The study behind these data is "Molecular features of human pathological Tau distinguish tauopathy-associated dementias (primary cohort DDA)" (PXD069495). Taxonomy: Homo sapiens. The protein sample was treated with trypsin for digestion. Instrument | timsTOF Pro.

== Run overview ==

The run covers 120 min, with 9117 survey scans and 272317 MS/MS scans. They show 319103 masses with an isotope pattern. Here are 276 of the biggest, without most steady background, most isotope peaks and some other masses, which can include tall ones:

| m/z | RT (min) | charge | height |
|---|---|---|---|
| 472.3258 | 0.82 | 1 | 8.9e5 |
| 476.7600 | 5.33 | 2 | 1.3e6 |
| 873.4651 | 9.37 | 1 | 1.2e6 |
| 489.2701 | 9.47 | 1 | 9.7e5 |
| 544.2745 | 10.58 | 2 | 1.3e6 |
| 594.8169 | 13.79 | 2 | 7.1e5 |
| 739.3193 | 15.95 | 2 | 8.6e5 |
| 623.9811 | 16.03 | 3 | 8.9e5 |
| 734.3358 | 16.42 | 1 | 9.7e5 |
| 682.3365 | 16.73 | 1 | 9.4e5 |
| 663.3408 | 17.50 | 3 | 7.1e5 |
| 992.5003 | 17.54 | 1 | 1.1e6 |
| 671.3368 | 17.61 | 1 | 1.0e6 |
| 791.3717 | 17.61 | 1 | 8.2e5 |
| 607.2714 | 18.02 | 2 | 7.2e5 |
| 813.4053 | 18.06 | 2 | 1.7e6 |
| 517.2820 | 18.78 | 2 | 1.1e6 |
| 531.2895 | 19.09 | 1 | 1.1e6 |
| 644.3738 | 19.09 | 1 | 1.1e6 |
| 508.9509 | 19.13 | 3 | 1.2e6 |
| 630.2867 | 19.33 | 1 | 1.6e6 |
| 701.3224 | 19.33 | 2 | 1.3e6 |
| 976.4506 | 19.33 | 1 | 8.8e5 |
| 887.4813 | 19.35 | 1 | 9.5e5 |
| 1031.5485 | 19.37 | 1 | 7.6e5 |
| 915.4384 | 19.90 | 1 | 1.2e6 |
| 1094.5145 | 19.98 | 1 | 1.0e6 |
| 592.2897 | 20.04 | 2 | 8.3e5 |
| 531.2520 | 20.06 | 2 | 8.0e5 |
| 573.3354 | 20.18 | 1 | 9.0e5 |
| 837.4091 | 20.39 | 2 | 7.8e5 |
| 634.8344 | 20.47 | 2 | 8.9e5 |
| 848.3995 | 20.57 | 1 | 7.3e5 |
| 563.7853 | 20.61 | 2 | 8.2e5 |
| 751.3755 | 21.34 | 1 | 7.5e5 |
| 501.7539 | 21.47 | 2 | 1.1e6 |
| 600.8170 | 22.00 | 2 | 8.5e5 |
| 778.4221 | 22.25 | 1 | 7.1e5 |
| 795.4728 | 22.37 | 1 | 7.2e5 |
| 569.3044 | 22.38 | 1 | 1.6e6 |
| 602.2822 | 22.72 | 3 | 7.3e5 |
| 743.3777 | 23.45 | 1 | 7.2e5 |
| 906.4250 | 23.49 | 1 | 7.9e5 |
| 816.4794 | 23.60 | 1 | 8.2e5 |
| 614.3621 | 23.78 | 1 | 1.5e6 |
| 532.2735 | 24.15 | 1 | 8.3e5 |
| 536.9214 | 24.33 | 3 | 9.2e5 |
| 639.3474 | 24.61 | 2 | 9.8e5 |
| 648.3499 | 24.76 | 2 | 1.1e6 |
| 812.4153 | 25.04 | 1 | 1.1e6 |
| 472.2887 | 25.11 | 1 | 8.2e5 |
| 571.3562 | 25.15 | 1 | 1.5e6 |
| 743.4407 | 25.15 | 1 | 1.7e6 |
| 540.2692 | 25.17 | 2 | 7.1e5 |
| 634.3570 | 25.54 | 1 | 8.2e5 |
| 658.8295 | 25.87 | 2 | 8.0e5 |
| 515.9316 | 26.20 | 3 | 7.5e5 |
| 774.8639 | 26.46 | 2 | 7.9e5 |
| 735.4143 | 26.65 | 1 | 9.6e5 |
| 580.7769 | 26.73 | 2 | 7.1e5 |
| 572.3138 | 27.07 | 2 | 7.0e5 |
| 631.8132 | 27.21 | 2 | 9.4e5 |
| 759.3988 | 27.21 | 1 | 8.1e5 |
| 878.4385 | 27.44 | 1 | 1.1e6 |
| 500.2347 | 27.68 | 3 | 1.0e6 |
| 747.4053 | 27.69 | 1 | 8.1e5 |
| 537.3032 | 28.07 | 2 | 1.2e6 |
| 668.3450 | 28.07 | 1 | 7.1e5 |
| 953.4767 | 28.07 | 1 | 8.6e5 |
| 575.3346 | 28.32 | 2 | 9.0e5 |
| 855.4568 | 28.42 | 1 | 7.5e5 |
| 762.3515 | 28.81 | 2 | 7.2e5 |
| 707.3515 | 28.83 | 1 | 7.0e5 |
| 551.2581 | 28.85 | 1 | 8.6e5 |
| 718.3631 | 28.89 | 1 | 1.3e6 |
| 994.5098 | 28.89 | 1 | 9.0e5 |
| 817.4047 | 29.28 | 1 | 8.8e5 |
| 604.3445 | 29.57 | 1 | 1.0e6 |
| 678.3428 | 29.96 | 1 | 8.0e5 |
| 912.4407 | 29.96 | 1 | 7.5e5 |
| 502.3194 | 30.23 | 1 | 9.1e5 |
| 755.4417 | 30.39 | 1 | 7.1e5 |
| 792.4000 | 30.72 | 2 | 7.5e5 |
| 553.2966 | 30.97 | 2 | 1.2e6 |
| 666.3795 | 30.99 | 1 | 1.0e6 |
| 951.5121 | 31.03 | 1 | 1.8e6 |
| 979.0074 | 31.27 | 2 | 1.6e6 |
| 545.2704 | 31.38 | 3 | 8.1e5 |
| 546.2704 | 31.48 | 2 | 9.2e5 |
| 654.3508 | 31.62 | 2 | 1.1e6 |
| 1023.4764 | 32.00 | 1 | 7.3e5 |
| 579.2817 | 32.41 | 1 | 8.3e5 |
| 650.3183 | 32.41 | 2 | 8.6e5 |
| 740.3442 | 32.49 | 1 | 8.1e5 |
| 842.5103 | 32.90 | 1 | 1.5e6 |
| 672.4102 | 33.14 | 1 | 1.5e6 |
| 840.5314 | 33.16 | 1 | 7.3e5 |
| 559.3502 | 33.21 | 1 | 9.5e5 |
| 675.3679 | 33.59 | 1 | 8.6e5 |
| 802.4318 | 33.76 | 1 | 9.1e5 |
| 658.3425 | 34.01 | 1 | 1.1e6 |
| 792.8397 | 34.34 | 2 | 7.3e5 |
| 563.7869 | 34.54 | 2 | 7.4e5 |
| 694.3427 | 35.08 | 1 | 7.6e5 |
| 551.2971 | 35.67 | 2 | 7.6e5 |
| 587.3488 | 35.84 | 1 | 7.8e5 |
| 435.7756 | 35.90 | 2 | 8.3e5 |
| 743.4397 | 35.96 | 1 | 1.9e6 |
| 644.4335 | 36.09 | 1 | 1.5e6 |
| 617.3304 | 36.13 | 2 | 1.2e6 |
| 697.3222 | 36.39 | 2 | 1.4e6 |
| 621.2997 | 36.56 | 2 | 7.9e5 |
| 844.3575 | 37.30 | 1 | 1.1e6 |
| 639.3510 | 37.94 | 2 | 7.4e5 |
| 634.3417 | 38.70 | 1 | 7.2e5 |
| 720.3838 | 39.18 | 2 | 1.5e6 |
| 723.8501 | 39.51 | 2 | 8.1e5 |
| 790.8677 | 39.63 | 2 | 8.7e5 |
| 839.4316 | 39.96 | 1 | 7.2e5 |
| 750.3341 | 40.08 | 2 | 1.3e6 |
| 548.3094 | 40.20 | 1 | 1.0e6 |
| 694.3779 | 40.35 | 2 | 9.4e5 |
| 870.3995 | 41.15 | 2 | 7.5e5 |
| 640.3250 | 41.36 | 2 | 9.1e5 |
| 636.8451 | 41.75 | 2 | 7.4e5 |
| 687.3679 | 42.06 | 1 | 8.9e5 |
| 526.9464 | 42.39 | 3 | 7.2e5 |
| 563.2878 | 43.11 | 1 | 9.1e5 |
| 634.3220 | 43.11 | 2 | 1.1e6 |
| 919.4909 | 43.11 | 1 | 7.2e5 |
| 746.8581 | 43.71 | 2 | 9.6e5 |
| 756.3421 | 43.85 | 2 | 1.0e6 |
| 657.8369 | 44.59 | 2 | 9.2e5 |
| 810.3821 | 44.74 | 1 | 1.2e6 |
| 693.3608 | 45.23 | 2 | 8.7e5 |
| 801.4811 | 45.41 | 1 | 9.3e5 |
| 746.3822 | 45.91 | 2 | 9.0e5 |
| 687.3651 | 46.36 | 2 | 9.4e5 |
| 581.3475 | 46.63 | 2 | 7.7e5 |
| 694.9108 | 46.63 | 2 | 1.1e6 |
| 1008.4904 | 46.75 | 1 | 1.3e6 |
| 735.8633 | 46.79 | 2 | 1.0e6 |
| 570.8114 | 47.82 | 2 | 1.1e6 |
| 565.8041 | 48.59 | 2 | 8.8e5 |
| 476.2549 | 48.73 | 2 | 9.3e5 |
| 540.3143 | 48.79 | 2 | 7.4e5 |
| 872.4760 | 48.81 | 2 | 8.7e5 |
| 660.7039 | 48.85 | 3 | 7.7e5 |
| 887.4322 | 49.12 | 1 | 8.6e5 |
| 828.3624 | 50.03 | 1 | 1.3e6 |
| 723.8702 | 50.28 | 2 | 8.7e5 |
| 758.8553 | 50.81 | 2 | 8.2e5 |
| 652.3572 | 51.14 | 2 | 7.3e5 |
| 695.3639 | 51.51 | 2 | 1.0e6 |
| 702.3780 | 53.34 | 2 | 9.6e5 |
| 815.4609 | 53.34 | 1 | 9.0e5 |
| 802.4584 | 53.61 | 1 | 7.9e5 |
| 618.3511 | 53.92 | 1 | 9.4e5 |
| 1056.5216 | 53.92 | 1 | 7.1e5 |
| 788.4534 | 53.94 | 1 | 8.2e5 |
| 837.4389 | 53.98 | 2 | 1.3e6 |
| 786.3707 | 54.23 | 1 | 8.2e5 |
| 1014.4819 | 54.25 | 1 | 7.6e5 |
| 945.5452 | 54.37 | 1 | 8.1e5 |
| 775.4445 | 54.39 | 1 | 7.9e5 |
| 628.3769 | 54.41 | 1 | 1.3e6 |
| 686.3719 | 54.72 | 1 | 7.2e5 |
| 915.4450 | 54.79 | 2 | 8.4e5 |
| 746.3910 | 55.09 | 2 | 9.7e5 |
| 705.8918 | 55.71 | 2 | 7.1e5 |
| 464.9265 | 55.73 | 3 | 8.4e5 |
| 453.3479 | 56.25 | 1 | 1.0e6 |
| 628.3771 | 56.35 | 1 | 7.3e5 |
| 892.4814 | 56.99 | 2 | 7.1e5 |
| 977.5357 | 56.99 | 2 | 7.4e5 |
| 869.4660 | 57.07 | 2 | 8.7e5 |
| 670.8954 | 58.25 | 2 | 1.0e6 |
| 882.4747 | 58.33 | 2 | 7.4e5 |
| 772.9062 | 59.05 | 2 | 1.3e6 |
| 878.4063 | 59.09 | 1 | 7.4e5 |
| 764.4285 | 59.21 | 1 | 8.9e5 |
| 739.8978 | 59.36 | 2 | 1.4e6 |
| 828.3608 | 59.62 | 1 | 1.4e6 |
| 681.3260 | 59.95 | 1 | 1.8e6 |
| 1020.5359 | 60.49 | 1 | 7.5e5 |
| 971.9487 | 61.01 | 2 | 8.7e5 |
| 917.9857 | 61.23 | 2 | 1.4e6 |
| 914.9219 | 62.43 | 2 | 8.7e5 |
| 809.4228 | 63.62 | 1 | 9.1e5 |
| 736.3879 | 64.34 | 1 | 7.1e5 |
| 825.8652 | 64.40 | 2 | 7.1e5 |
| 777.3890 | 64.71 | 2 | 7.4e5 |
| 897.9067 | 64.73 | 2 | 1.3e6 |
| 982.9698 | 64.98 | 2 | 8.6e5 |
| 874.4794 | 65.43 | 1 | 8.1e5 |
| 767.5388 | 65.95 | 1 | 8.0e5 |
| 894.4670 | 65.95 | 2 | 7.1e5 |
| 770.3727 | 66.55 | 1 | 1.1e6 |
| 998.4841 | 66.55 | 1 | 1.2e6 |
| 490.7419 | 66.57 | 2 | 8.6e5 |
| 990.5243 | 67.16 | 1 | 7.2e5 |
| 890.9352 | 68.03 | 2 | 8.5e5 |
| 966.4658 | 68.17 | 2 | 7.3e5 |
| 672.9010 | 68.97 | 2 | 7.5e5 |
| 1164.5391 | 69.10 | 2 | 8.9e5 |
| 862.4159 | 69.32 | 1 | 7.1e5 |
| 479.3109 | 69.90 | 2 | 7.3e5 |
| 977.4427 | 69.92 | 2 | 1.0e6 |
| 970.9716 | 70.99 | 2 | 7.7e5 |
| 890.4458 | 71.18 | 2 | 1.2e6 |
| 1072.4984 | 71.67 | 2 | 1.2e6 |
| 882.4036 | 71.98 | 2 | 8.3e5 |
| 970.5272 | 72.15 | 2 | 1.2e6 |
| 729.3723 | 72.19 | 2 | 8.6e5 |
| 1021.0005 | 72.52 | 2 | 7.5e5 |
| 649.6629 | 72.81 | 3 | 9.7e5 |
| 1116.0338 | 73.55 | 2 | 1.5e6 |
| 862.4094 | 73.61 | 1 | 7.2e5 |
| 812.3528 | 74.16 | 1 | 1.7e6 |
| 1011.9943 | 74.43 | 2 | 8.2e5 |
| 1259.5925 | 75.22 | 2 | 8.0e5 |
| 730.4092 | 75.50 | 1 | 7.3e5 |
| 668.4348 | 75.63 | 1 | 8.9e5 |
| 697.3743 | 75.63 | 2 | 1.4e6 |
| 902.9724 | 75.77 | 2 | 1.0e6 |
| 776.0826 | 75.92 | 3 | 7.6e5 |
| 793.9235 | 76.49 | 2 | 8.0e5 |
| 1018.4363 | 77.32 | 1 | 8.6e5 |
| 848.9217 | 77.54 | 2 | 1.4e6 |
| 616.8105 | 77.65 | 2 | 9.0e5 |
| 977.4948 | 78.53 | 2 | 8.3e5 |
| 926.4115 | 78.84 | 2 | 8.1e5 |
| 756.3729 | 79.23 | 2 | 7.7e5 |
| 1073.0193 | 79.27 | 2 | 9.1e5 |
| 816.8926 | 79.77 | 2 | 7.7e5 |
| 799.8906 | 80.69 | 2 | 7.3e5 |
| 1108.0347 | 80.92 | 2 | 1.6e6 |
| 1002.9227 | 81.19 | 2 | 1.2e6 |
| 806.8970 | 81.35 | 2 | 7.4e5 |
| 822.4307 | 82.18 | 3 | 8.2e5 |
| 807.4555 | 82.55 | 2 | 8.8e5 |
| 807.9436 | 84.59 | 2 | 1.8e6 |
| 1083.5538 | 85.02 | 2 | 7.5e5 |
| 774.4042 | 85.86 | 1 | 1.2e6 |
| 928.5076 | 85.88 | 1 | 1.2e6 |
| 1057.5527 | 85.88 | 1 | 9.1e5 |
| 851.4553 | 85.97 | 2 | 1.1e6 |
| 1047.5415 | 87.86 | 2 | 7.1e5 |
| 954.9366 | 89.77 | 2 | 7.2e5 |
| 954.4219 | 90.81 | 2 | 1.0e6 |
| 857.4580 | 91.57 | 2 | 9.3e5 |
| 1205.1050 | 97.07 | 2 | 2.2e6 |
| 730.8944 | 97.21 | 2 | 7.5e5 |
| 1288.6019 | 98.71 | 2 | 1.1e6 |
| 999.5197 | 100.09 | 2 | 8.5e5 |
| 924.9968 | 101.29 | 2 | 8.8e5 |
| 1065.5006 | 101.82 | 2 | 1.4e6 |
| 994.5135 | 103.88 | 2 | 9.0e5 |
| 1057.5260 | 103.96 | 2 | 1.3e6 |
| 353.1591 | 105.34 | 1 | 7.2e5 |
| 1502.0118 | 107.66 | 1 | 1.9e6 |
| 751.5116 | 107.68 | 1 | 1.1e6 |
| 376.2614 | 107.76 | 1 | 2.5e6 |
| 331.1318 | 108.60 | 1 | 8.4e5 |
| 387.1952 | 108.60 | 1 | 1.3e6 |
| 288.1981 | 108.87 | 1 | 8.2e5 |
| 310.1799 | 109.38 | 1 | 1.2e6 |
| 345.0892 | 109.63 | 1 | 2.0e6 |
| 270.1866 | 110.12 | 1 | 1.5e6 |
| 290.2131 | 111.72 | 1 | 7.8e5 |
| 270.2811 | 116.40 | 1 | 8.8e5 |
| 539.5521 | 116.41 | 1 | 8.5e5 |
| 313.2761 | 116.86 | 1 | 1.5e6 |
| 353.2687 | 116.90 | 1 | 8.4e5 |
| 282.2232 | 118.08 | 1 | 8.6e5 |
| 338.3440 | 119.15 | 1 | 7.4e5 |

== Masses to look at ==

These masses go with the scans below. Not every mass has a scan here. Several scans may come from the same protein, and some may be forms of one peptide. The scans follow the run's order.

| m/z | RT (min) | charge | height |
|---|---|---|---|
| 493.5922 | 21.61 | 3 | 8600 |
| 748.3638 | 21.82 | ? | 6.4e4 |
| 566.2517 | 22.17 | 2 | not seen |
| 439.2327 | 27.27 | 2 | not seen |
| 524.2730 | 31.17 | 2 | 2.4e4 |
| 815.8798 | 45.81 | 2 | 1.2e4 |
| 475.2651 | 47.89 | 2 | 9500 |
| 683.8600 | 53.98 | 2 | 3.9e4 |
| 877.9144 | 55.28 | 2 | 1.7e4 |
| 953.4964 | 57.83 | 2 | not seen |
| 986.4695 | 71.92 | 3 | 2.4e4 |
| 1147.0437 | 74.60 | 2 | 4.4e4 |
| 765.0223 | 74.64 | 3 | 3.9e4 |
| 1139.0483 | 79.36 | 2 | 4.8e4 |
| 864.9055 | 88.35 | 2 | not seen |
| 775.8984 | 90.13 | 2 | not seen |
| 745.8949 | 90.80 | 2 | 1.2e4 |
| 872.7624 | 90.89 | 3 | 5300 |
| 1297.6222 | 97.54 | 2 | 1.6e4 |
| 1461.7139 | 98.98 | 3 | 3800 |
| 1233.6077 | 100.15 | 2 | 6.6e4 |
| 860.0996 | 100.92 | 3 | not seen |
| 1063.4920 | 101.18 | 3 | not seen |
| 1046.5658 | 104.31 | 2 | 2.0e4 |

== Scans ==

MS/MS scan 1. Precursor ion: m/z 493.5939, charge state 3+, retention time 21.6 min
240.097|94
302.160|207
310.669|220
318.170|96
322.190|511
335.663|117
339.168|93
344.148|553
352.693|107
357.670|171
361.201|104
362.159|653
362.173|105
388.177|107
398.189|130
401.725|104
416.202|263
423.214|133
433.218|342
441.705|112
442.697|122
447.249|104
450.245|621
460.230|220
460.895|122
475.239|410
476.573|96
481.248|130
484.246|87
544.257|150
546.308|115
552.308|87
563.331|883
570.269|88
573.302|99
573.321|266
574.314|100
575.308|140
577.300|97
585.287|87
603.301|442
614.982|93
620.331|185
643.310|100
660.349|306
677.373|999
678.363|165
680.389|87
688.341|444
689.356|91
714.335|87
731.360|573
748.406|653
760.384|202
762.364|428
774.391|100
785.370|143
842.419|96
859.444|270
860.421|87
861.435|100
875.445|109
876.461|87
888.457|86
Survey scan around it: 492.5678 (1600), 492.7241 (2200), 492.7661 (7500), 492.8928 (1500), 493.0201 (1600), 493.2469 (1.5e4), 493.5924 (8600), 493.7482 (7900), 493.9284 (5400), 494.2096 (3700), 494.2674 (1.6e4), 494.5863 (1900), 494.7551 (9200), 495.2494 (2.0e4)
Assignment: SHHLQQANIQFR
ID confidence: 99%
Source protein: Cytoplasmic dynein 1 heavy chain 1 (DYNC1H1, Q14204)
Marked peaks: 322.19 (y2 +FR), 450.25 (y3 +Q), 563.33 (y4 +I), 677.37 (y5 +N), 748.41 (y6 +A), 876.46 (y7 +Q), 362.16 (b3 +SHH), 475.24 (b4 +L), 603.30 (b5 +Q), 731.36 (b6 +Q), 433.22 (y3-NH3), 546.31 (y4-NH3), 660.35 (y5-NH3), 859.44 (y7-NH3), 344.15 (b3-H2O), 585.29 (b5-H2O), 714.34 (b6-NH3), 357.67 (b6-NH3++), 785.37 (b7-NH3), 447.25 (a4), 575.31 (a5)

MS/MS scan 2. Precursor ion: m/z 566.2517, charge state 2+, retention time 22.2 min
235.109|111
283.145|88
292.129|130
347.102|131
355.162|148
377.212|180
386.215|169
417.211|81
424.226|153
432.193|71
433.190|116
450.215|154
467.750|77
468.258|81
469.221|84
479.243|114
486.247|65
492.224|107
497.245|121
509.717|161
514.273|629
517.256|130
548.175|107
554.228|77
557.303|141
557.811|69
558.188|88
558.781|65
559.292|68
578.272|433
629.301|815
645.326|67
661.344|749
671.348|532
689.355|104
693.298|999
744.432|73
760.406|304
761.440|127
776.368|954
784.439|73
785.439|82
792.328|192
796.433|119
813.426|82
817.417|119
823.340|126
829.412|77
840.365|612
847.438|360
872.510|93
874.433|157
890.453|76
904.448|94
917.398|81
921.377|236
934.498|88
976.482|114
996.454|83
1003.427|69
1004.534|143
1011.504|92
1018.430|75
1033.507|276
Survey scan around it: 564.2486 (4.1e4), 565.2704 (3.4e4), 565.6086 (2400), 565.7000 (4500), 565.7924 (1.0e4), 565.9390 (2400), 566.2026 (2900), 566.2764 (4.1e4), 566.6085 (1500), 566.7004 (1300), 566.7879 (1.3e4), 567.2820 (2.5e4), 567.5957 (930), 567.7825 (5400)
Assignment: AGYFDQQM[+15.9949]R
ID confidence: 99%
Source protein: Cytoplasmic dynein 1 heavy chain 1 (DYNC1H1, Q14204)
Marked peaks: 450.22 (y3 +QM[+15.9949]R), 578.27 (y4 +Q), 693.30 (y5 +D), 840.37 (y6 +F), 1003.43 (y7 +Y), 292.13 (b3 +AGY), 554.23 (b5 +FD), 386.22 (y3-CH4SO), 433.19 (y3-NH3), 514.27 (y4-CH4SO), 629.30 (y5-CH4SO), 776.37 (y6-CH4SO), 823.34 (y6-NH3), 996.45 (y8-CH4SO), 792.33 (b7-H2O)

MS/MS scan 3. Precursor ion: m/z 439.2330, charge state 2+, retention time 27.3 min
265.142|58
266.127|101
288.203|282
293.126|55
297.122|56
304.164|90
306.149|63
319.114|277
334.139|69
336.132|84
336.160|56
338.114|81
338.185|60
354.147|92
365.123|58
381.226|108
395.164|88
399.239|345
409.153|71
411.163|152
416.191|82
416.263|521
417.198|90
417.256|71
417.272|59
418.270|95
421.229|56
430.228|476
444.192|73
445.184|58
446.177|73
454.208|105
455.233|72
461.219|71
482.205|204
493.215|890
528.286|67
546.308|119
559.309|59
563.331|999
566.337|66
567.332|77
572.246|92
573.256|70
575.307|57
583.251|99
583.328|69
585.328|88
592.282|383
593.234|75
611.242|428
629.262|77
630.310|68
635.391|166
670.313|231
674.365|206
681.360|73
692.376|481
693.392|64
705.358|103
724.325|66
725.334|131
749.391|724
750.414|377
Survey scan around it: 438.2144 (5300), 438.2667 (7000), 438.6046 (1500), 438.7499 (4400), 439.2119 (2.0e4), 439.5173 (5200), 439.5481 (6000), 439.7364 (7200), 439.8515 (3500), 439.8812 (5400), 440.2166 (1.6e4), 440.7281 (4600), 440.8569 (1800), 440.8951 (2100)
Assignment: QGEFQLR
ID confidence: 99%
Source protein: Cytoplasmic dynein 1 heavy chain 1 (DYNC1H1, Q14204)
Marked peaks: 288.20 (y2 +LR), 416.26 (y3 +Q), 563.33 (y4 +F), 692.38 (y5 +E), 749.39 (y6 +G), 399.24 (y3-NH3), 546.31 (y4-NH3), 674.37 (y5-H2O), 297.12 (b3-H2O), 444.19 (b4-H2O), 572.25 (b5-H2O), 430.23 (prec-H2O++), 334.14 (internal GEF)

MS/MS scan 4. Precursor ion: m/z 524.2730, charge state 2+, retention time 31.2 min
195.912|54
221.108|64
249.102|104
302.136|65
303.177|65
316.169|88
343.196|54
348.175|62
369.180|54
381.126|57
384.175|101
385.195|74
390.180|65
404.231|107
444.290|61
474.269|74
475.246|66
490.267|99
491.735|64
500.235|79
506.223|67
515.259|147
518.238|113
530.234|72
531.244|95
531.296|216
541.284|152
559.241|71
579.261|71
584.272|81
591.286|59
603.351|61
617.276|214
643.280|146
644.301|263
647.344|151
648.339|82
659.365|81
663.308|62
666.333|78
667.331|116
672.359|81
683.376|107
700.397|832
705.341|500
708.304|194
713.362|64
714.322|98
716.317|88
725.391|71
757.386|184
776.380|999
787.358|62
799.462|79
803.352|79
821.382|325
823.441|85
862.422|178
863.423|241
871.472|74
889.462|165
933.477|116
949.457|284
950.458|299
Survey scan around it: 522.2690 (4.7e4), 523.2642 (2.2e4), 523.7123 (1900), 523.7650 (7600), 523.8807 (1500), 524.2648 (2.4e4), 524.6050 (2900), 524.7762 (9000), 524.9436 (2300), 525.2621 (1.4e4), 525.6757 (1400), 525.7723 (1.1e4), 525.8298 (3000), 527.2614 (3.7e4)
Assignment: ASLAC[+71.0371]GPMVK
ID confidence: 99%
Source protein: Cytoplasmic dynein 1 heavy chain 1 (DYNC1H1, Q14204)
Marked peaks: 474.27 (y4), 531.30 (y5 +G), 705.34 (y6 +C[+71.0371]), 776.38 (y7 +A), 889.46 (y8 +L), 343.20 (b4), 515.26 (prec-H2O++)

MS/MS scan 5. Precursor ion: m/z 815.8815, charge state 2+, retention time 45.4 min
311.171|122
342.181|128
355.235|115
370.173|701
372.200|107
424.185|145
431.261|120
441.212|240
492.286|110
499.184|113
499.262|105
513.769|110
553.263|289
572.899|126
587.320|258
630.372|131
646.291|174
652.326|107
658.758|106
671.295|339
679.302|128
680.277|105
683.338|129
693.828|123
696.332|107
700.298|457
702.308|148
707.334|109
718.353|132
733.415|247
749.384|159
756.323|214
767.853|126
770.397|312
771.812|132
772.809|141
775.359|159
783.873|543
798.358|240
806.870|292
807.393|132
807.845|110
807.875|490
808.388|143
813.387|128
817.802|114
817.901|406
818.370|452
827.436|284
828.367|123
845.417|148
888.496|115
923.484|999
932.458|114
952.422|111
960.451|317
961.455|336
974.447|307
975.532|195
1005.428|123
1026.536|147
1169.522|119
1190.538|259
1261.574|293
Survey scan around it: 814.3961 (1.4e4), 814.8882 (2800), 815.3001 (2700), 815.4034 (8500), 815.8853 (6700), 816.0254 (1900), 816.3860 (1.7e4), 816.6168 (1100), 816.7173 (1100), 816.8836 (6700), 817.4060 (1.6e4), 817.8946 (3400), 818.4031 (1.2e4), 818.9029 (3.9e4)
Assignment: PSGQATEFIM[+15.9949]NEYK
ID confidence: 80%
Other candidates: anything else (prob. 20%)
Source protein: Cytoplasmic dynein 1 heavy chain 1 (DYNC1H1, Q14204), if the peptide is right
Marked peaks: 553.26 (y4), 700.30 (y5 +M[+15.9949]), 813.39 (y6 +I), 960.45 (y7 +F), 1190.54 (y9 +TE), 1261.57 (y10 +A), 370.17 (b4), 441.21 (b5 +A), 671.30 (b7 +TE), 818.37 (b8 +F), 749.38 (y6-CH4SO), 424.19 (b5-NH3), 342.18 (a4), 783.87 (prec-CH4SO++), 806.87 (prec-H2O++), 961.46 (y7 isotope)

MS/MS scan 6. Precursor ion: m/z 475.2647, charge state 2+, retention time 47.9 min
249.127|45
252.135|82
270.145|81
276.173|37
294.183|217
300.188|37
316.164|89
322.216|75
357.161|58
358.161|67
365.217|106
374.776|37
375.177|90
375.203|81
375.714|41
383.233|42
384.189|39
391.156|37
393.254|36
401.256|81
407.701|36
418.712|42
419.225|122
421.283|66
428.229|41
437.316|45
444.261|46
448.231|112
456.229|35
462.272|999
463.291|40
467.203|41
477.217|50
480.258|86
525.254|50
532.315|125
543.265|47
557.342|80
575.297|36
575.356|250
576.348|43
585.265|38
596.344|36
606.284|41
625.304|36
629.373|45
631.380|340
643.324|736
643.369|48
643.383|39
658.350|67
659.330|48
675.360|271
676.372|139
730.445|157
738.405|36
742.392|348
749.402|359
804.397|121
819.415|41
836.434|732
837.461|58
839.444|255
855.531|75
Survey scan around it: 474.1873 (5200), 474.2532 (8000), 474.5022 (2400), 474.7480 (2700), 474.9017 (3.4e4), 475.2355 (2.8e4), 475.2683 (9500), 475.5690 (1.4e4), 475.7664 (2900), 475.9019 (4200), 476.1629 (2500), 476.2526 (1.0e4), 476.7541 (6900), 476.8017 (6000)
Assignment: LSC[+71.0371]LPAFK
ID confidence: 99%
Source protein: Cytoplasmic dynein 1 heavy chain 1 (DYNC1H1, Q14204)
Marked peaks: 294.18 (y2 +FK), 365.22 (y3 +A), 462.27 (y4 +P), 575.36 (y5 +L), 749.40 (y6 +C[+71.0371]), 375.20 (y6++), 836.43 (y7 +S), 276.17 (y2-H2O), 444.26 (y4-H2O), 819.42 (y7-NH3), 357.16 (b3-H2O), 316.16 (internal PAF), 456.23 (internal C[+71.0371]LPA)

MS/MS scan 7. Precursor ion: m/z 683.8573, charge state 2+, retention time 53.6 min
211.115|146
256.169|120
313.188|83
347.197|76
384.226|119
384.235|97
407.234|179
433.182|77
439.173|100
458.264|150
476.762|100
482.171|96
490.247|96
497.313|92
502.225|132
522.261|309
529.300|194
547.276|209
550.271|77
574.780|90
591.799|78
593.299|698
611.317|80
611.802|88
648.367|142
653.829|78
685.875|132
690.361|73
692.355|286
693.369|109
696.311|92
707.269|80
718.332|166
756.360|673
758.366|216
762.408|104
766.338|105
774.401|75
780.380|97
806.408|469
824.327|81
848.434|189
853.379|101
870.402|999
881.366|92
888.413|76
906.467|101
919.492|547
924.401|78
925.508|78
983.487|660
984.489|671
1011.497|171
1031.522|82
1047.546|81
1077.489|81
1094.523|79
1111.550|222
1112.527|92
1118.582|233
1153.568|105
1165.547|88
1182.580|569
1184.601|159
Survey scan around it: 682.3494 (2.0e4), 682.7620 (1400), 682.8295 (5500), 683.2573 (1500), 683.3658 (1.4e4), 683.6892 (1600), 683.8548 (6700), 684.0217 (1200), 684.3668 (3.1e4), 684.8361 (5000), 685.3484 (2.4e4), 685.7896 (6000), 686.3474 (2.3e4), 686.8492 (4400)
Assignment: AIAQLNYADM[+15.9949]LK
ID confidence: 99%
Source protein: Cytoplasmic dynein 1 heavy chain 1 (DYNC1H1, Q14204)
Marked peaks: 407.23 (y3 +M[+15.9949]LK), 522.26 (y4 +D), 593.30 (y5 +A), 756.36 (y6 +Y), 870.40 (y7 +N), 983.49 (y8 +L), 1111.55 (y9 +Q), 1182.58 (y10 +A), 591.80 (y10++), 256.17 (b3 +AIA), 384.23 (b4 +Q), 497.31 (b5 +L), 774.40 (b7 +NY), 458.26 (y4-CH4SO), 529.30 (y5-CH4SO), 806.41 (y7-CH4SO), 853.38 (y7-NH3), 919.49 (y8-CH4SO), 1047.55 (y9-CH4SO), 1094.52 (y9-NH3), 547.28 (y9-H2O++), 1118.58 (y10-CH4SO), 1165.55 (y10-NH3), 313.19 (internal IAQ), 984.49 (y8 isotope)

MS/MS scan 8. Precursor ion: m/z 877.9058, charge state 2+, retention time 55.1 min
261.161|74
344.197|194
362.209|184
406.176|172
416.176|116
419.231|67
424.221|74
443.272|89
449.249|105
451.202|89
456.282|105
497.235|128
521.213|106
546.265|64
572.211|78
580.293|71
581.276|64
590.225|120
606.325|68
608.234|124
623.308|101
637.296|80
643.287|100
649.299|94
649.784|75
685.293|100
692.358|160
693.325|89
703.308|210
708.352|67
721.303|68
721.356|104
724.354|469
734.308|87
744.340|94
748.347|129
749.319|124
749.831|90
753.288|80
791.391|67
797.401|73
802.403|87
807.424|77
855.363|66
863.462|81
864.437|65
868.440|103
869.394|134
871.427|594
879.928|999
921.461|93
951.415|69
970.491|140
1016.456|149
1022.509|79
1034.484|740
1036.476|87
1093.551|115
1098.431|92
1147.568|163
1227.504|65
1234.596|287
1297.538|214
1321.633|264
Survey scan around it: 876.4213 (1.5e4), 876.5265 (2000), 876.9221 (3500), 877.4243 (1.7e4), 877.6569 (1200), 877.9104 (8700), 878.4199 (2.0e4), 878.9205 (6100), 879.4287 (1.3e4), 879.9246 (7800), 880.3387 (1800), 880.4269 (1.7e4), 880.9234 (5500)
Assignment: STAC[+71.0371]SSIYFTM[+15.9949]ESLK
ID confidence: 99%
Source protein: Cytoplasmic dynein 1 heavy chain 1 (DYNC1H1, Q14204)
Marked peaks: 623.31 (y5), 724.35 (y6 +T), 871.43 (y7 +F), 1034.48 (y8 +Y), 1147.57 (y9 +I), 1234.60 (y10 +S), 1321.63 (y11 +S), 748.35 (y12++ +C[+71.0371]), 608.23 (b6), 807.42 (y7-CH4SO), 970.49 (y8-CH4SO), 590.23 (b6-H2O), 703.31 (b7-H2O), 869.39 (prec-NH3++), 424.22 (internal IYF)

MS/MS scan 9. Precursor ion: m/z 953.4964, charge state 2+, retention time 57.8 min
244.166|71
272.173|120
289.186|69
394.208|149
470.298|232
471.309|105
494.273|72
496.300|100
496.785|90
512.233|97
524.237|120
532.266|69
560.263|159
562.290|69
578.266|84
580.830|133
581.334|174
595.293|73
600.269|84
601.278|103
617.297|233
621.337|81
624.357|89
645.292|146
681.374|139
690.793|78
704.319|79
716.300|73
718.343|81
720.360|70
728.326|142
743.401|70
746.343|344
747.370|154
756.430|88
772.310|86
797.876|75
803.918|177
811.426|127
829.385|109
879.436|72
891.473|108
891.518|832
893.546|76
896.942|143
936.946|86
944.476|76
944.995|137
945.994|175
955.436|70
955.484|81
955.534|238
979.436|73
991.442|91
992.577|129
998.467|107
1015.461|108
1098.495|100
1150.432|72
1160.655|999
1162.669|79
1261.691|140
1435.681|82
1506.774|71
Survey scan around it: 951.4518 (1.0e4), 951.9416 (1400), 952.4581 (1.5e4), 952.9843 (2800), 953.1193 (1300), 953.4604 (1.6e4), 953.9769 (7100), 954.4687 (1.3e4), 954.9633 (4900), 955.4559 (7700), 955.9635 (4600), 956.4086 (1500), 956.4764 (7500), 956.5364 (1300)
Assignment: LWSEETPATPIGQAIHR
ID confidence: 99%
Source protein: Cytoplasmic dynein 1 heavy chain 1 (DYNC1H1, Q14204)
Marked peaks: 496.30 (y4), 624.36 (y5 +Q), 681.37 (y6 +G), 891.52 (y8 +PI), 992.58 (y9 +T), 496.79 (y9++), 1160.66 (y11 +PA), 580.83 (y11++), 1261.69 (y12 +T), 803.92 (y15++ +SEE), 896.94 (y16++ +W), 645.29 (b5), 746.34 (b6 +T), 1015.46 (b9 +PAT), 728.33 (b6-H2O), 272.17 (a2), 617.30 (a5), 718.34 (a6), 944.48 (prec-H2O++), 945.00 (prec-NH3++), 581.33 (y11++ isotope)

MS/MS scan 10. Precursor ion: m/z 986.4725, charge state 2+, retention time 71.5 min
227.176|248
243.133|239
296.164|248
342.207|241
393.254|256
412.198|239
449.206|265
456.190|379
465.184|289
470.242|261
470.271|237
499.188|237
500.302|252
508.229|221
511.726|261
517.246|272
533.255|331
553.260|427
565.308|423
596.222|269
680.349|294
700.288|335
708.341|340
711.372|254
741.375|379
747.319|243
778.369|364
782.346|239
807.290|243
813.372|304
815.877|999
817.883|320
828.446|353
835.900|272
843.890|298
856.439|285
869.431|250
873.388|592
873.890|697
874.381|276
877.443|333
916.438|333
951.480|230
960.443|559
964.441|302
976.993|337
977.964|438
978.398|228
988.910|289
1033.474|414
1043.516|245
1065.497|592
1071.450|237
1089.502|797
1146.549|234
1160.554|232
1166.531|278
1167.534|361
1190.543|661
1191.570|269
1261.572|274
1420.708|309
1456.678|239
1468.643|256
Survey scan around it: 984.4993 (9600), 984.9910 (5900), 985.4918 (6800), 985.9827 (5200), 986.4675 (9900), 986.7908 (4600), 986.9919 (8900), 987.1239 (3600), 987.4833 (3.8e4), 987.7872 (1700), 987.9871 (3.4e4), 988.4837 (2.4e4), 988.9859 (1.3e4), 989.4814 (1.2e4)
Assignment: IIDPSGQATEFIM[+15.9949]NEYK
ID confidence: 99%
Source protein: Cytoplasmic dynein 1 heavy chain 1 (DYNC1H1, Q14204)
Marked peaks: 553.26 (y4), 700.29 (y5 +M[+15.9949]), 813.37 (y6 +I), 960.44 (y7 +F), 1089.50 (y8 +E), 1190.54 (y9 +T), 1261.57 (y10 +A), 815.88 (y14++), 873.39 (y15++ +D), 227.18 (b2 +II), 342.21 (b3 +D), 711.37 (b7), 565.31 (b6-H2O), 977.96 (prec-NH3++), 449.21 (internal ATEF), 873.89 (y15++ isotope)

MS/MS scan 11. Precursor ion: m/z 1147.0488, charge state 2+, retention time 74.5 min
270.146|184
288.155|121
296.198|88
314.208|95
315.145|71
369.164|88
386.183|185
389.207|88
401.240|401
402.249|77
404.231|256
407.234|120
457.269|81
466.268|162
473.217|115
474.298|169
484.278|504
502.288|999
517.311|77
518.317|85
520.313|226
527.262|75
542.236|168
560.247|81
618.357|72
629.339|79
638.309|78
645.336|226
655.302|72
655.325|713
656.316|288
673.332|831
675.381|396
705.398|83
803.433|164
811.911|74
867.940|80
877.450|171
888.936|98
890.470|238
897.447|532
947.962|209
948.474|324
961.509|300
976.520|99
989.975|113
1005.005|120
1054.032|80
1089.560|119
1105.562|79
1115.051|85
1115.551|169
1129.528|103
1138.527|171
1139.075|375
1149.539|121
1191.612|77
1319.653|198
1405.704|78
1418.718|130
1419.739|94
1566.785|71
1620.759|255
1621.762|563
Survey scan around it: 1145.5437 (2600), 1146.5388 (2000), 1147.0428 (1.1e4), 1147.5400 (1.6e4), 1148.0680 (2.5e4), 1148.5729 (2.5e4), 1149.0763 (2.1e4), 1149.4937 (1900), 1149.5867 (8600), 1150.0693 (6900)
Assignment: WQASSLPADDLC[+71.0371]TENAIM[+15.9949]LK
ID confidence: 90%
Source protein: Cytoplasmic dynein 1 heavy chain 1 (DYNC1H1, Q14204)
Marked peaks: 407.23 (y3 +M[+15.9949]LK), 520.31 (y4 +I), 705.40 (y6 +NA), 1620.76 (y14), 989.98 (y18++), 315.15 (b2 +WQ), 386.18 (b3 +A), 473.22 (b4 +S), 560.25 (b5 +S), 673.33 (b6 +L), 1319.65 (y11-H2O), 542.24 (b5-H2O), 655.33 (b6-H2O), 645.34 (a6), 1115.05 (prec-CH4SO++), 1138.53 (prec-NH3++), 270.15 (internal SSL-H2O), 288.16 (internal SSL), 1115.55 (prec-CH4SO++ isotope)

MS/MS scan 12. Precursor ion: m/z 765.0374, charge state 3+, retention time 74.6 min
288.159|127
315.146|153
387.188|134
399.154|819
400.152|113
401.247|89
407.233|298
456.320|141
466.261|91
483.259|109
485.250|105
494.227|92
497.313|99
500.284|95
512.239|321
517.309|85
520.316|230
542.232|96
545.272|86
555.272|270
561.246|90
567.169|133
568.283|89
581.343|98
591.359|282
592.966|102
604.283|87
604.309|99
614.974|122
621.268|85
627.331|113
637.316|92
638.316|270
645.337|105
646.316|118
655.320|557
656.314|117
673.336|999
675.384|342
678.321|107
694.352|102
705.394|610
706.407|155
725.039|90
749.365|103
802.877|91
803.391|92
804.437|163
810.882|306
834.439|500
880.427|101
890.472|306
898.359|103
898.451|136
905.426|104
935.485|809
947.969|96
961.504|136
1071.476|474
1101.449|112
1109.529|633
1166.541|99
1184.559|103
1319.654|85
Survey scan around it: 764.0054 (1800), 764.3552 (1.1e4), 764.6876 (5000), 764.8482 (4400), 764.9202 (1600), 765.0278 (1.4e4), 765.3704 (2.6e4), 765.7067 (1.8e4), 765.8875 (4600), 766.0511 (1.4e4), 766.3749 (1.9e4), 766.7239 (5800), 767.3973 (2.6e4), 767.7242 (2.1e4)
The same neutral mass as scan 11, at another charge and at about the same time. Recurring here: scan 11's b2, b6, y3, y4 and y6.
Assignment: WQASSLPADDLC[+71.0371]TENAIM[+15.9949]LK
ID confidence: 99%
Source protein: Cytoplasmic dynein 1 heavy chain 1 (DYNC1H1, Q14204)
Marked peaks: 407.23 (y3 +M[+15.9949]LK), 520.32 (y4 +I), 591.36 (y5 +A), 705.39 (y6 +N), 834.44 (y7 +E), 935.49 (y8 +T), 1109.53 (y9 +C[+71.0371]), 555.27 (y9++), 810.88 (y14++), 315.15 (b2 +WQ), 673.34 (b6), 1071.48 (b10), 1184.56 (b11 +L), 456.32 (y4-CH4SO), 1319.65 (y11-H2O), 542.23 (b5-H2O), 655.32 (b6-H2O), 656.31 (b6-NH3), 1166.54 (b11-H2O), 645.34 (a6), 399.15 (internal PADD), 512.24 (internal PADDL)
Looks chimeric with: STVLTPMFVETQASQGTLQTR [z=3] - 517.31 (y4), 675.38 (y6), 890.47 (y8), 961.50 (y9)

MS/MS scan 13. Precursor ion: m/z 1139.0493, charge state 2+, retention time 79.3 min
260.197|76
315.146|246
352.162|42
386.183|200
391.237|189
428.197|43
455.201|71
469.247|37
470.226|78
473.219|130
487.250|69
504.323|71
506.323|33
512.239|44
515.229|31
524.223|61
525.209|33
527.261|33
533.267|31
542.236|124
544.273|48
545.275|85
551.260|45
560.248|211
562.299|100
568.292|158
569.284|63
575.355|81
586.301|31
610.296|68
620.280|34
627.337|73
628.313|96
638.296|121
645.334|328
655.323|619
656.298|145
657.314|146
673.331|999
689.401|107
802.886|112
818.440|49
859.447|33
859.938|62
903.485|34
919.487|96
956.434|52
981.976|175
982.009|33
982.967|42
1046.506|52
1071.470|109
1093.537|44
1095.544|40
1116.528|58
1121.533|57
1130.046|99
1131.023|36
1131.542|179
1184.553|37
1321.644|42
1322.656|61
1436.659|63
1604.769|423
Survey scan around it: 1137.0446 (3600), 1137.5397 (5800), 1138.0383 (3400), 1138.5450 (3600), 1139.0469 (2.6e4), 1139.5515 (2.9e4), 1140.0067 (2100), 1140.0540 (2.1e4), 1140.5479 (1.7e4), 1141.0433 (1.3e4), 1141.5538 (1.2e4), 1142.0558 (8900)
Against scan 11, the neutral mass is about 16.00 Da lighter. Recurring here: scan 11's b2, b3, b4, b5 and b6. Shifted by that mass, divided by the ion's charge: that scan's y3 to 391.24, y4 to 504.32, y6 to 689.40, y14 to 1604.77, y18++ to 981.98.
Assignment: WQASSLPADDLC[+71.0371]TENAIMLK
ID confidence: 99%
Source protein: Cytoplasmic dynein 1 heavy chain 1 (DYNC1H1, Q14204)
Marked peaks: 260.20 (y2 +LK), 391.24 (y3 +M), 504.32 (y4 +I), 575.36 (y5 +A), 689.40 (y6 +N), 818.44 (y7 +E), 919.49 (y8 +T), 1093.54 (y9 +C[+71.0371]), 1321.64 (y11 +DL), 1436.66 (y12 +D), 1604.77 (y14 +PA), 802.89 (y14++), 981.98 (y18++), 315.15 (b2 +WQ), 386.18 (b3 +A), 473.22 (b4 +S), 560.25 (b5 +S), 673.33 (b6 +L), 956.43 (b9 +PAD), 1071.47 (b10 +D), 1184.55 (b11 +L), 455.20 (b4-H2O), 542.24 (b5-H2O), 655.32 (b6-H2O), 656.30 (b6-NH3), 645.33 (a6), 1130.05 (prec-H2O++), 512.24 (internal PADDL), 1322.66 (y11 isotope)

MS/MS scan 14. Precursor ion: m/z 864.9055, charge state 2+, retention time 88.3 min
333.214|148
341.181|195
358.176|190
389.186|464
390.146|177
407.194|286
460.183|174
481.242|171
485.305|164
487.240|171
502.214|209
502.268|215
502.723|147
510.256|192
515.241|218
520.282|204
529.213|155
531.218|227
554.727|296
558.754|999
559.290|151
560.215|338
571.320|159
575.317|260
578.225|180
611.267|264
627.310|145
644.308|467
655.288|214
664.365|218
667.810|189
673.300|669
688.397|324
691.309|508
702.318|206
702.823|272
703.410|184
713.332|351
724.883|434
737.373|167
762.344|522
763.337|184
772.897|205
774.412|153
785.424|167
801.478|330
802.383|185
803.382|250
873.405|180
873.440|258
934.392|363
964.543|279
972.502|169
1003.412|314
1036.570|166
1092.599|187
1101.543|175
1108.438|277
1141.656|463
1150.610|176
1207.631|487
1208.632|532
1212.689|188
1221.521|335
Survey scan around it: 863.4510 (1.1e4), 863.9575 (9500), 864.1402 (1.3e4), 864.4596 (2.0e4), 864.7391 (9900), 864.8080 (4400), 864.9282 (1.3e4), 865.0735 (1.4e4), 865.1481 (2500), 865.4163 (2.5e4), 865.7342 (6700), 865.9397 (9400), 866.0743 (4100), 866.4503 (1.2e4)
Assignment: NQM[+15.9949]STIAGDC[+71.0371]LLSAAF
ID confidence: 90%
Source protein: Cytoplasmic dynein 1 heavy chain 1 (DYNC1H1, Q14204)
Marked peaks: 390.15 (b3 +NQM[+15.9949]), 578.23 (b5 +ST), 691.31 (b6 +I), 762.34 (b7 +A), 934.39 (b9 +GD), 1108.44 (b10 +C[+71.0371]), 1221.52 (b11 +L), 560.22 (b5-H2O), 627.31 (b6-CH4SO), 673.30 (b6-H2O)

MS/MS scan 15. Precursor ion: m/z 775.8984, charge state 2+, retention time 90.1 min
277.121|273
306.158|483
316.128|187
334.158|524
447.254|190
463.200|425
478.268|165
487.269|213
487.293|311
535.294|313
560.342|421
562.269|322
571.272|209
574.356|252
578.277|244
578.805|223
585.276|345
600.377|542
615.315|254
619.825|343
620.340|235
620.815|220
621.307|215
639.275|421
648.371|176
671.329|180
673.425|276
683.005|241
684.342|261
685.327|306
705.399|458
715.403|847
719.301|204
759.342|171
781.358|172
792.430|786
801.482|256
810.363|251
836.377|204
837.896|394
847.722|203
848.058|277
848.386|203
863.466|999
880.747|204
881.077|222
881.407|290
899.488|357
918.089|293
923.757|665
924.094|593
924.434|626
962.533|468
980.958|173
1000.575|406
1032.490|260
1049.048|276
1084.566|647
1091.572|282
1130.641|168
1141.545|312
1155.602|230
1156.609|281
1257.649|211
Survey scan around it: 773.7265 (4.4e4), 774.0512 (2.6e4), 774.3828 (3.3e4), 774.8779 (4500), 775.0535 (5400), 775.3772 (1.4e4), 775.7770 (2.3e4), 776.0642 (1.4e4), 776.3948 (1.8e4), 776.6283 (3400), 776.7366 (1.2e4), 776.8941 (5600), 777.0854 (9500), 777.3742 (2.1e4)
Assignment: YPLIIDPSGQATEF
ID confidence: 85%
Other candidates: anything else (prob. 15%)
Source protein: Cytoplasmic dynein 1 heavy chain 1 (DYNC1H1, Q14204)
Marked peaks: 836.38 (y8), 487.29 (b4), 600.38 (b5 +I), 715.40 (b6 +D), 899.49 (b8 +PS), 1084.57 (b10 +GQ), 1155.60 (b11 +A), 277.12 (y2-H2O), 1156.61 (b11 isotope)

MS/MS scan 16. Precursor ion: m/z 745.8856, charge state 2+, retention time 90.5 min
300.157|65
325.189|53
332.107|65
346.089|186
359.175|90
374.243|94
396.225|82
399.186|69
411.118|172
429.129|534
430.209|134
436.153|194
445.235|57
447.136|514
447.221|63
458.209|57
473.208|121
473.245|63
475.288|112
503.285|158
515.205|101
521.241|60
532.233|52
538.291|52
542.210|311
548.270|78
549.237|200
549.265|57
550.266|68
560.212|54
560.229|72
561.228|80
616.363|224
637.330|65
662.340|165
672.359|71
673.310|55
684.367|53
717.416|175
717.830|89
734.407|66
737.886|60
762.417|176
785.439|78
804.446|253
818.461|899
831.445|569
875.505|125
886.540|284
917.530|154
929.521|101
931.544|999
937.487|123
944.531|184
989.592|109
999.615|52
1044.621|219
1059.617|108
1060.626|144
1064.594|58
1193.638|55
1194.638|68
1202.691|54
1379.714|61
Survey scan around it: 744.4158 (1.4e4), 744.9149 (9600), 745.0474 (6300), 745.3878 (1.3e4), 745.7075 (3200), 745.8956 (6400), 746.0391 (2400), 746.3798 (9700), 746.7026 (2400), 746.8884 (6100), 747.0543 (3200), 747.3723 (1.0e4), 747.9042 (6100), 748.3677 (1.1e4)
Assignment: DDDTIITTLENLK
ID confidence: 99%
Source protein: Cytoplasmic dynein 1 heavy chain 1 (DYNC1H1, Q14204)
Marked peaks: 374.24 (y3 +NLK), 503.29 (y4 +E), 616.36 (y5 +L), 717.42 (y6 +T), 818.46 (y7 +T), 931.54 (y8 +I), 1044.62 (y9 +I), 346.09 (b3 +DDD), 447.14 (b4 +T), 560.21 (b5 +I), 673.31 (b6 +I), 429.13 (b4-H2O), 542.21 (b5-H2O), 332.11 (internal DDT)

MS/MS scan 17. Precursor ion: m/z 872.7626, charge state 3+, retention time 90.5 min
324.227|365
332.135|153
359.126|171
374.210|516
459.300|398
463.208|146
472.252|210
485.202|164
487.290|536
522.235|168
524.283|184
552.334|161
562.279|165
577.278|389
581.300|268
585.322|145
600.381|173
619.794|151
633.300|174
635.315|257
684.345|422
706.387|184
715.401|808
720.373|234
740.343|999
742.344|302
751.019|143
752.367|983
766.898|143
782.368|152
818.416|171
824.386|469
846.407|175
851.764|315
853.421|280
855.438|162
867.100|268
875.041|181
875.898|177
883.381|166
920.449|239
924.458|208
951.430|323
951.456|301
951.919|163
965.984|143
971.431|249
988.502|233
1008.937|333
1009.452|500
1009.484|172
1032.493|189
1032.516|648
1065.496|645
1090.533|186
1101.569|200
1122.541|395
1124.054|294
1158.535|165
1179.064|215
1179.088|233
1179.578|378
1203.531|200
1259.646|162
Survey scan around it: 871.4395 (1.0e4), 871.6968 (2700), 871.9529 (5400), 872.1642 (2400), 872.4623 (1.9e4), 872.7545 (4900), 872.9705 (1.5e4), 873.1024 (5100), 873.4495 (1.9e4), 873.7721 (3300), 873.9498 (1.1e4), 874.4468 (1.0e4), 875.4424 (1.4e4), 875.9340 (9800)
Compared with scan 15, the neutral mass is about 1065.48 Da heavier. Shared peaks include scan 15's b4, b5 and b6.
Assignment: YPLIIDPSGQATEFIM[+15.9949]NEYKDR
ID confidence: 90%
Source protein: Cytoplasmic dynein 1 heavy chain 1 (DYNC1H1, Q14204)
Marked peaks: 581.30 (y4), 824.39 (y6 +NE), 971.43 (y7 +M[+15.9949]), 951.43 (y16++), 1008.94 (y17++ +D), 1065.50 (y18++ +I), 374.21 (b3 +YPL), 487.29 (b4 +I), 600.38 (b5 +I), 715.40 (b6 +D), 867.10 (prec-NH3+++), 324.23 (internal PLI), 522.24 (internal FIM[+15.9949]N), 552.33 (internal PLIID)

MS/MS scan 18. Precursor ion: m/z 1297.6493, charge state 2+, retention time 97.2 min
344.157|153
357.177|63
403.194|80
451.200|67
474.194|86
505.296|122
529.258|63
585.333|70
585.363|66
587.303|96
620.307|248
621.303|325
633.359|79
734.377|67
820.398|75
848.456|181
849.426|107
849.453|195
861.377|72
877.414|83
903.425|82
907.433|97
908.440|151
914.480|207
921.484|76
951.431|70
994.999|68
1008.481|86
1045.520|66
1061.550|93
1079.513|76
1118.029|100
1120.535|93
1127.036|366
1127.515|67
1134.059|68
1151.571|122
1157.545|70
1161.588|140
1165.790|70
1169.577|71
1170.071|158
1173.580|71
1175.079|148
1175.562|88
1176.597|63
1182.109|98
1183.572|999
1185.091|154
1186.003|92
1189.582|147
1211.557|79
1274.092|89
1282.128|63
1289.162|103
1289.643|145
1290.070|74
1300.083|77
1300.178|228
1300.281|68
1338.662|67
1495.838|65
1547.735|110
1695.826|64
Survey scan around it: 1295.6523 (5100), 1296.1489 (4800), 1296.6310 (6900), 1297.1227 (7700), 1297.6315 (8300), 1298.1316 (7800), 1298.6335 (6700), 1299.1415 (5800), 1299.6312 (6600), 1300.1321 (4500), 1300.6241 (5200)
Assignment: KVEETDIVM[+15.9949]QEVETVSQQYLPL
ID confidence: 75%
Other candidates: anything else (prob. 25%)
Source protein: Cytoplasmic dynein 1 heavy chain 1 (DYNC1H1, Q14204), if the peptide is right
Marked peaks: 505.30 (y4), 633.36 (y5 +Q), 848.46 (y7 +SQ), 587.30 (b5), 914.48 (b8 +DIV), 1189.58 (b10 +M[+15.9949]Q), 1045.52 (b18++), 1127.04 (b19++ +Y), 1183.57 (b20++ +L), 908.44 (b16-H2O++), 1118.03 (b19-H2O++), 1175.08 (b20-NH3++), 1161.59 (a10), 344.16 (internal SQQ), 357.18 (internal QEV), 849.45 (y7 isotope)

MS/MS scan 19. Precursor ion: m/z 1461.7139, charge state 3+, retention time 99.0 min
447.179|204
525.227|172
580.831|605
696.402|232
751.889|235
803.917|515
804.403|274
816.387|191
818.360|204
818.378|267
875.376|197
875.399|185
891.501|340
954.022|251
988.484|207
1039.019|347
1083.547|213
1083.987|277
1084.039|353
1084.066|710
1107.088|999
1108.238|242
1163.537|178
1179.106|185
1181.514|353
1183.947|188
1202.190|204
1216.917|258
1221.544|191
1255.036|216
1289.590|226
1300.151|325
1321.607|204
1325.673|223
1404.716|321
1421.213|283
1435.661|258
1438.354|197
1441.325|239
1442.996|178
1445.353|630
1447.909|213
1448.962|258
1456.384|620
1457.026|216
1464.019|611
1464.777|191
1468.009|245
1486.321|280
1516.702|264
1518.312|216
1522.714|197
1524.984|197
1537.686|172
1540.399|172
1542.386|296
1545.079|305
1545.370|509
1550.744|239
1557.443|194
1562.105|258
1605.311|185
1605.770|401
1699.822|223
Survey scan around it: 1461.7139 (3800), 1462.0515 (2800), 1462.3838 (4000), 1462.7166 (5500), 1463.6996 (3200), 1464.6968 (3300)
Compared with scan 9, the neutral mass is about 2477.14 Da heavier. Shared peaks include scan 9's y8, y11++ and y15++.
Assignment: VQADEQFGIWLDSSSPEQTVPYLWSEETPATPIGQAIHR
ID confidence: 60%
Other candidates: anything else (prob. 40%)
Source protein: Cytoplasmic dynein 1 heavy chain 1 (DYNC1H1, Q14204), if the peptide is right
Marked peaks: 891.50 (y8), 580.83 (y11++ +PAT), 803.92 (y15++), 1083.55 (y19++), 1605.31 (y29++), 818.36 (b7), 875.40 (b8 +G), 988.48 (b9 +I), 751.89 (y14-NH3++), 525.23 (b5-H2O)

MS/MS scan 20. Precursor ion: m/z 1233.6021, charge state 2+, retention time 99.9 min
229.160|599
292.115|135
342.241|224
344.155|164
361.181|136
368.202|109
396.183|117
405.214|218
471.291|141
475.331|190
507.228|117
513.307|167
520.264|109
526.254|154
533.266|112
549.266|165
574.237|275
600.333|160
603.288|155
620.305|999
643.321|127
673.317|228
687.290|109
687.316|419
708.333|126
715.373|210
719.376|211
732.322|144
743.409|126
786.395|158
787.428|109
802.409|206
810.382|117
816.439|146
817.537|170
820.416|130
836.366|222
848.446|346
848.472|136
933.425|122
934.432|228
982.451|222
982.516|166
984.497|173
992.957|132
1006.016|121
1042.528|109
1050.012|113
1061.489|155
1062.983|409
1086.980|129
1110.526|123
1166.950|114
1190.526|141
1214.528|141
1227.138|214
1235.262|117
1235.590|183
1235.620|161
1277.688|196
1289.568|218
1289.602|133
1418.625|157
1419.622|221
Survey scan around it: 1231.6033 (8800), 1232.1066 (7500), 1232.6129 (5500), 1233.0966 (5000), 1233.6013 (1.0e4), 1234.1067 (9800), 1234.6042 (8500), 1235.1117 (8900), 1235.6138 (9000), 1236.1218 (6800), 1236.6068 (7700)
Assignment: VEETDIVM[+15.9949]QEVETVSQQYLPL
ID confidence: 99%
Source protein: Cytoplasmic dynein 1 heavy chain 1 (DYNC1H1, Q14204)
Marked peaks: 342.24 (y3 +LPL), 848.45 (y7), 574.24 (b5), 687.32 (b6 +I), 786.40 (b7 +V), 933.43 (b8 +M[+15.9949]), 1061.49 (b9 +Q), 1190.53 (b10 +E), 1289.60 (b11 +V), 1418.63 (b12 +E), 1419.62 (b12 isotope)

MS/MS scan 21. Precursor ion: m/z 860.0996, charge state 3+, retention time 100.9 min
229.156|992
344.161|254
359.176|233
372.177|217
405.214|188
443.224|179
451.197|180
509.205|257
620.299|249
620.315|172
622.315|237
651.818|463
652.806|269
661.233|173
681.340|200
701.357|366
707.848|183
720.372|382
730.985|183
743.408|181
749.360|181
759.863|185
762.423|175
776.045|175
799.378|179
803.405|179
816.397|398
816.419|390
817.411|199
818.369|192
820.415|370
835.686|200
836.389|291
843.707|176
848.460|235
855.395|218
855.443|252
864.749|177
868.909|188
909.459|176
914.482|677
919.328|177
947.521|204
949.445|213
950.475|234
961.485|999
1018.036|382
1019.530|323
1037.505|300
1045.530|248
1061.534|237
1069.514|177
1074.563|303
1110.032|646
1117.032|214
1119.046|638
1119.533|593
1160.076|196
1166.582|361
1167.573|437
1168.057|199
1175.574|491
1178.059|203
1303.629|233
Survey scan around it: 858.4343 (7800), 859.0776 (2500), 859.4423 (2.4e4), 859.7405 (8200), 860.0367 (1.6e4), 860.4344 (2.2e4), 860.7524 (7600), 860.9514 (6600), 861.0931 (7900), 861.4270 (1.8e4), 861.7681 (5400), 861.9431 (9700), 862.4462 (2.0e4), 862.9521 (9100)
Assignment: KVEETDIVMQEVETVSQQYLPL
ID confidence: 90%
Source protein: Cytoplasmic dynein 1 heavy chain 1 (DYNC1H1, Q14204)
Marked peaks: 229.16 (y2 +PL), 848.46 (y7), 947.52 (y8 +V), 817.41 (y21+++), 914.48 (b8), 1045.53 (b9 +M), 651.82 (b11++ +QE), 701.36 (b12++ +V), 816.40 (b14++ +ET), 909.46 (b16++ +VS), 1037.51 (b18++ +QQ), 1119.05 (b19++ +Y), 1175.57 (b20++ +L), 1110.03 (b19-H2O++), 1166.58 (b20-H2O++), 344.16 (internal SQQ), 359.18 (internal VMQ), 405.21 (internal QYL), 443.22 (internal VSQQ)

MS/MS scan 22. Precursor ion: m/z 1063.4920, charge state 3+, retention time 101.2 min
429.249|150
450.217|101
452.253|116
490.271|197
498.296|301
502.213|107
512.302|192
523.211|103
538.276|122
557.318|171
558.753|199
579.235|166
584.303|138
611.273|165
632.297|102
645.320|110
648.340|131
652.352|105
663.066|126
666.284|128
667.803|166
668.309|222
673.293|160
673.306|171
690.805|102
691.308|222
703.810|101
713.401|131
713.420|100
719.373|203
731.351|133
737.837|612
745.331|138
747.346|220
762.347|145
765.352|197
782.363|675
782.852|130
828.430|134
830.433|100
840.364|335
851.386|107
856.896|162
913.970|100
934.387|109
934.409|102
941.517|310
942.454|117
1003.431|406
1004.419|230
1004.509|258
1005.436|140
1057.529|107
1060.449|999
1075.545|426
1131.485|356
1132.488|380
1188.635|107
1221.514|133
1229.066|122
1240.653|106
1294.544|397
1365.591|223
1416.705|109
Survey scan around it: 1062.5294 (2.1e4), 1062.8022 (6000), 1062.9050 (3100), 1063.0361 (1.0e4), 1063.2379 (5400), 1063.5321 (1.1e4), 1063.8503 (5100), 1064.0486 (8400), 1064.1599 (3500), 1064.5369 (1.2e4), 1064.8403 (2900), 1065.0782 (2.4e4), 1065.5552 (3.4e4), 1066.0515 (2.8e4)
Relative to scan 14, the neutral mass is about 1459.66 Da heavier. Recurring here: that scan's b6, b7, b9 and b11.
Assignment: NQM[+15.9949]STIAGDC[+71.0371]LLSAAFIAYAGYFDQQM[+15.9949]R
ID confidence: 90%
Source protein: Cytoplasmic dynein 1 heavy chain 1 (DYNC1H1, Q14204)
Marked peaks: 450.22 (y3 +QM[+15.9949]R), 840.36 (y6 +FDQ), 1003.43 (y7 +Y), 502.21 (y7++), 1060.45 (y8 +G), 1131.49 (y9 +A), 1294.54 (y10 +Y), 1365.59 (y11 +A), 691.31 (b6), 762.35 (b7 +A), 934.39 (b9 +GD), 1221.51 (b11 +C[+71.0371]L), 673.29 (b6-H2O), 745.33 (b7-NH3), 1132.49 (y9 isotope)

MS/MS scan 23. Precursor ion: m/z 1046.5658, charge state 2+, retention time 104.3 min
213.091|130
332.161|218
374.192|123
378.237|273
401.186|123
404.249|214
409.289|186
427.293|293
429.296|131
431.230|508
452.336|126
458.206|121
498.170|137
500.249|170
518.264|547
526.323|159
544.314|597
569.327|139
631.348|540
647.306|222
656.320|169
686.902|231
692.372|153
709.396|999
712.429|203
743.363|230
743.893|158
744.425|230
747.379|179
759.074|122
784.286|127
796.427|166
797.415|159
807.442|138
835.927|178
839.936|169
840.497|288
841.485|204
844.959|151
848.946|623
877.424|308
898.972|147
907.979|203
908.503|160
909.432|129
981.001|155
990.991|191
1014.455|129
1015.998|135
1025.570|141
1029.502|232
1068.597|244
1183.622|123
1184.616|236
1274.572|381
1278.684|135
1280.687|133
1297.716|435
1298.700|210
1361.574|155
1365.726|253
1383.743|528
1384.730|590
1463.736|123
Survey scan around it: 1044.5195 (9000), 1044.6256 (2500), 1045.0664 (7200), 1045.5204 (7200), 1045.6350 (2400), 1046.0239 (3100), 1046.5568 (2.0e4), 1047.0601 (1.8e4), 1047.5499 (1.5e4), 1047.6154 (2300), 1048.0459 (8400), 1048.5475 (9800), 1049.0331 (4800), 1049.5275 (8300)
Assignment: VLITLGDQDIDLSPSFVIF
ID confidence: 90%
Source protein: Cytoplasmic dynein 1 heavy chain 1 (DYNC1H1, Q14204)
Marked peaks: 378.24 (y3 +VIF), 709.40 (y6 +PSF), 796.43 (y7 +S), 427.29 (b4), 712.43 (b7 +LGD), 1068.60 (b10 +QDI), 1183.62 (b11 +D), 1383.74 (b13 +LS), 1365.73 (b13-H2O), 332.16 (internal PSF), 431.23 (internal PSFV), 544.31 (internal PSFVI)

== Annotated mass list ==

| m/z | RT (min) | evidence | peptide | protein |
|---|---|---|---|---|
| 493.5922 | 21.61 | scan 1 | SHHLQQANIQFR | DYNC1H1 |
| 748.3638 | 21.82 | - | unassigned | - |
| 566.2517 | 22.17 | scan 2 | AGYFDQQM[+15.9949]R | DYNC1H1 |
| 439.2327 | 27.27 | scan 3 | QGEFQLR | DYNC1H1 |
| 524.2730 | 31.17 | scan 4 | ASLAC[+71.0371]GPMVK | DYNC1H1 |
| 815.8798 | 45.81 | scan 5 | PSGQATEFIM[+15.9949]NEYK (uncertain) | DYNC1H1, if the peptide is right |
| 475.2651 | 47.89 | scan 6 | LSC[+71.0371]LPAFK | DYNC1H1 |
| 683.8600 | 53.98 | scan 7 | AIAQLNYADM[+15.9949]LK | DYNC1H1 |
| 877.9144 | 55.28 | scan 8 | STAC[+71.0371]SSIYFTM[+15.9949]ESLK | DYNC1H1 |
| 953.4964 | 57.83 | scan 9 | LWSEETPATPIGQAIHR | DYNC1H1 |
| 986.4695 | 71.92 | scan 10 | IIDPSGQATEFIM[+15.9949]NEYK | DYNC1H1 |
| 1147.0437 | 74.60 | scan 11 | WQASSLPADDLC[+71.0371]TENAIM[+15.9949]LK | DYNC1H1 |
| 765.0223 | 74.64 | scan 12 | WQASSLPADDLC[+71.0371]TENAIM[+15.9949]LK | DYNC1H1 |
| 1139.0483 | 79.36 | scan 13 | WQASSLPADDLC[+71.0371]TENAIMLK | DYNC1H1 |
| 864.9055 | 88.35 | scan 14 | NQM[+15.9949]STIAGDC[+71.0371]LLSAAF | DYNC1H1 |
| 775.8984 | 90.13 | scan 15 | YPLIIDPSGQATEF | DYNC1H1 |
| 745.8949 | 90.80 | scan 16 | DDDTIITTLENLK | DYNC1H1 |
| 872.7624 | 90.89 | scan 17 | YPLIIDPSGQATEFIM[+15.9949]NEYKDR | DYNC1H1 |
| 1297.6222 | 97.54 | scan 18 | KVEETDIVM[+15.9949]QEVETVSQQYLPL (uncertain) | DYNC1H1, if the peptide is right |
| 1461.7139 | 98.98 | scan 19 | VQADEQFGIWLDSSSPEQTVPYLWSEETPATPIGQAIHR (uncertain) | DYNC1H1, if the peptide is right |
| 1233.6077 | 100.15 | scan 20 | VEETDIVM[+15.9949]QEVETVSQQYLPL | DYNC1H1 |
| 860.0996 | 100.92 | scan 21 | KVEETDIVMQEVETVSQQYLPL | DYNC1H1 |
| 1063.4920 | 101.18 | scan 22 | NQM[+15.9949]STIAGDC[+71.0371]LLSAAFIAYAGYFDQQM[+15.9949]R | DYNC1H1 |
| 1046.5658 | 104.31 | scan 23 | VLITLGDQDIDLSPSFVIF | DYNC1H1 |

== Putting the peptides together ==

- Scans 1, 2, 3, 4, 6, 7, 8, 9, 10, 11, 12, 13, 14, 15, 16, 17, 20, 21, 22 and 23: 18 peptides of Cytoplasmic dynein 1 heavy chain 1 (DYNC1H1, Q14204). These scans cover residues 3385-3394, 3396-3407, 3498-3525, 3533-3544, 3562-3581, 3586-3607, 3660-3678, 3735-3741, 3762-3774, 3783-3819, 3938-3945 and 3973-3989 of its 4646 residues. Scans 5, 18 and 19 may belong here too.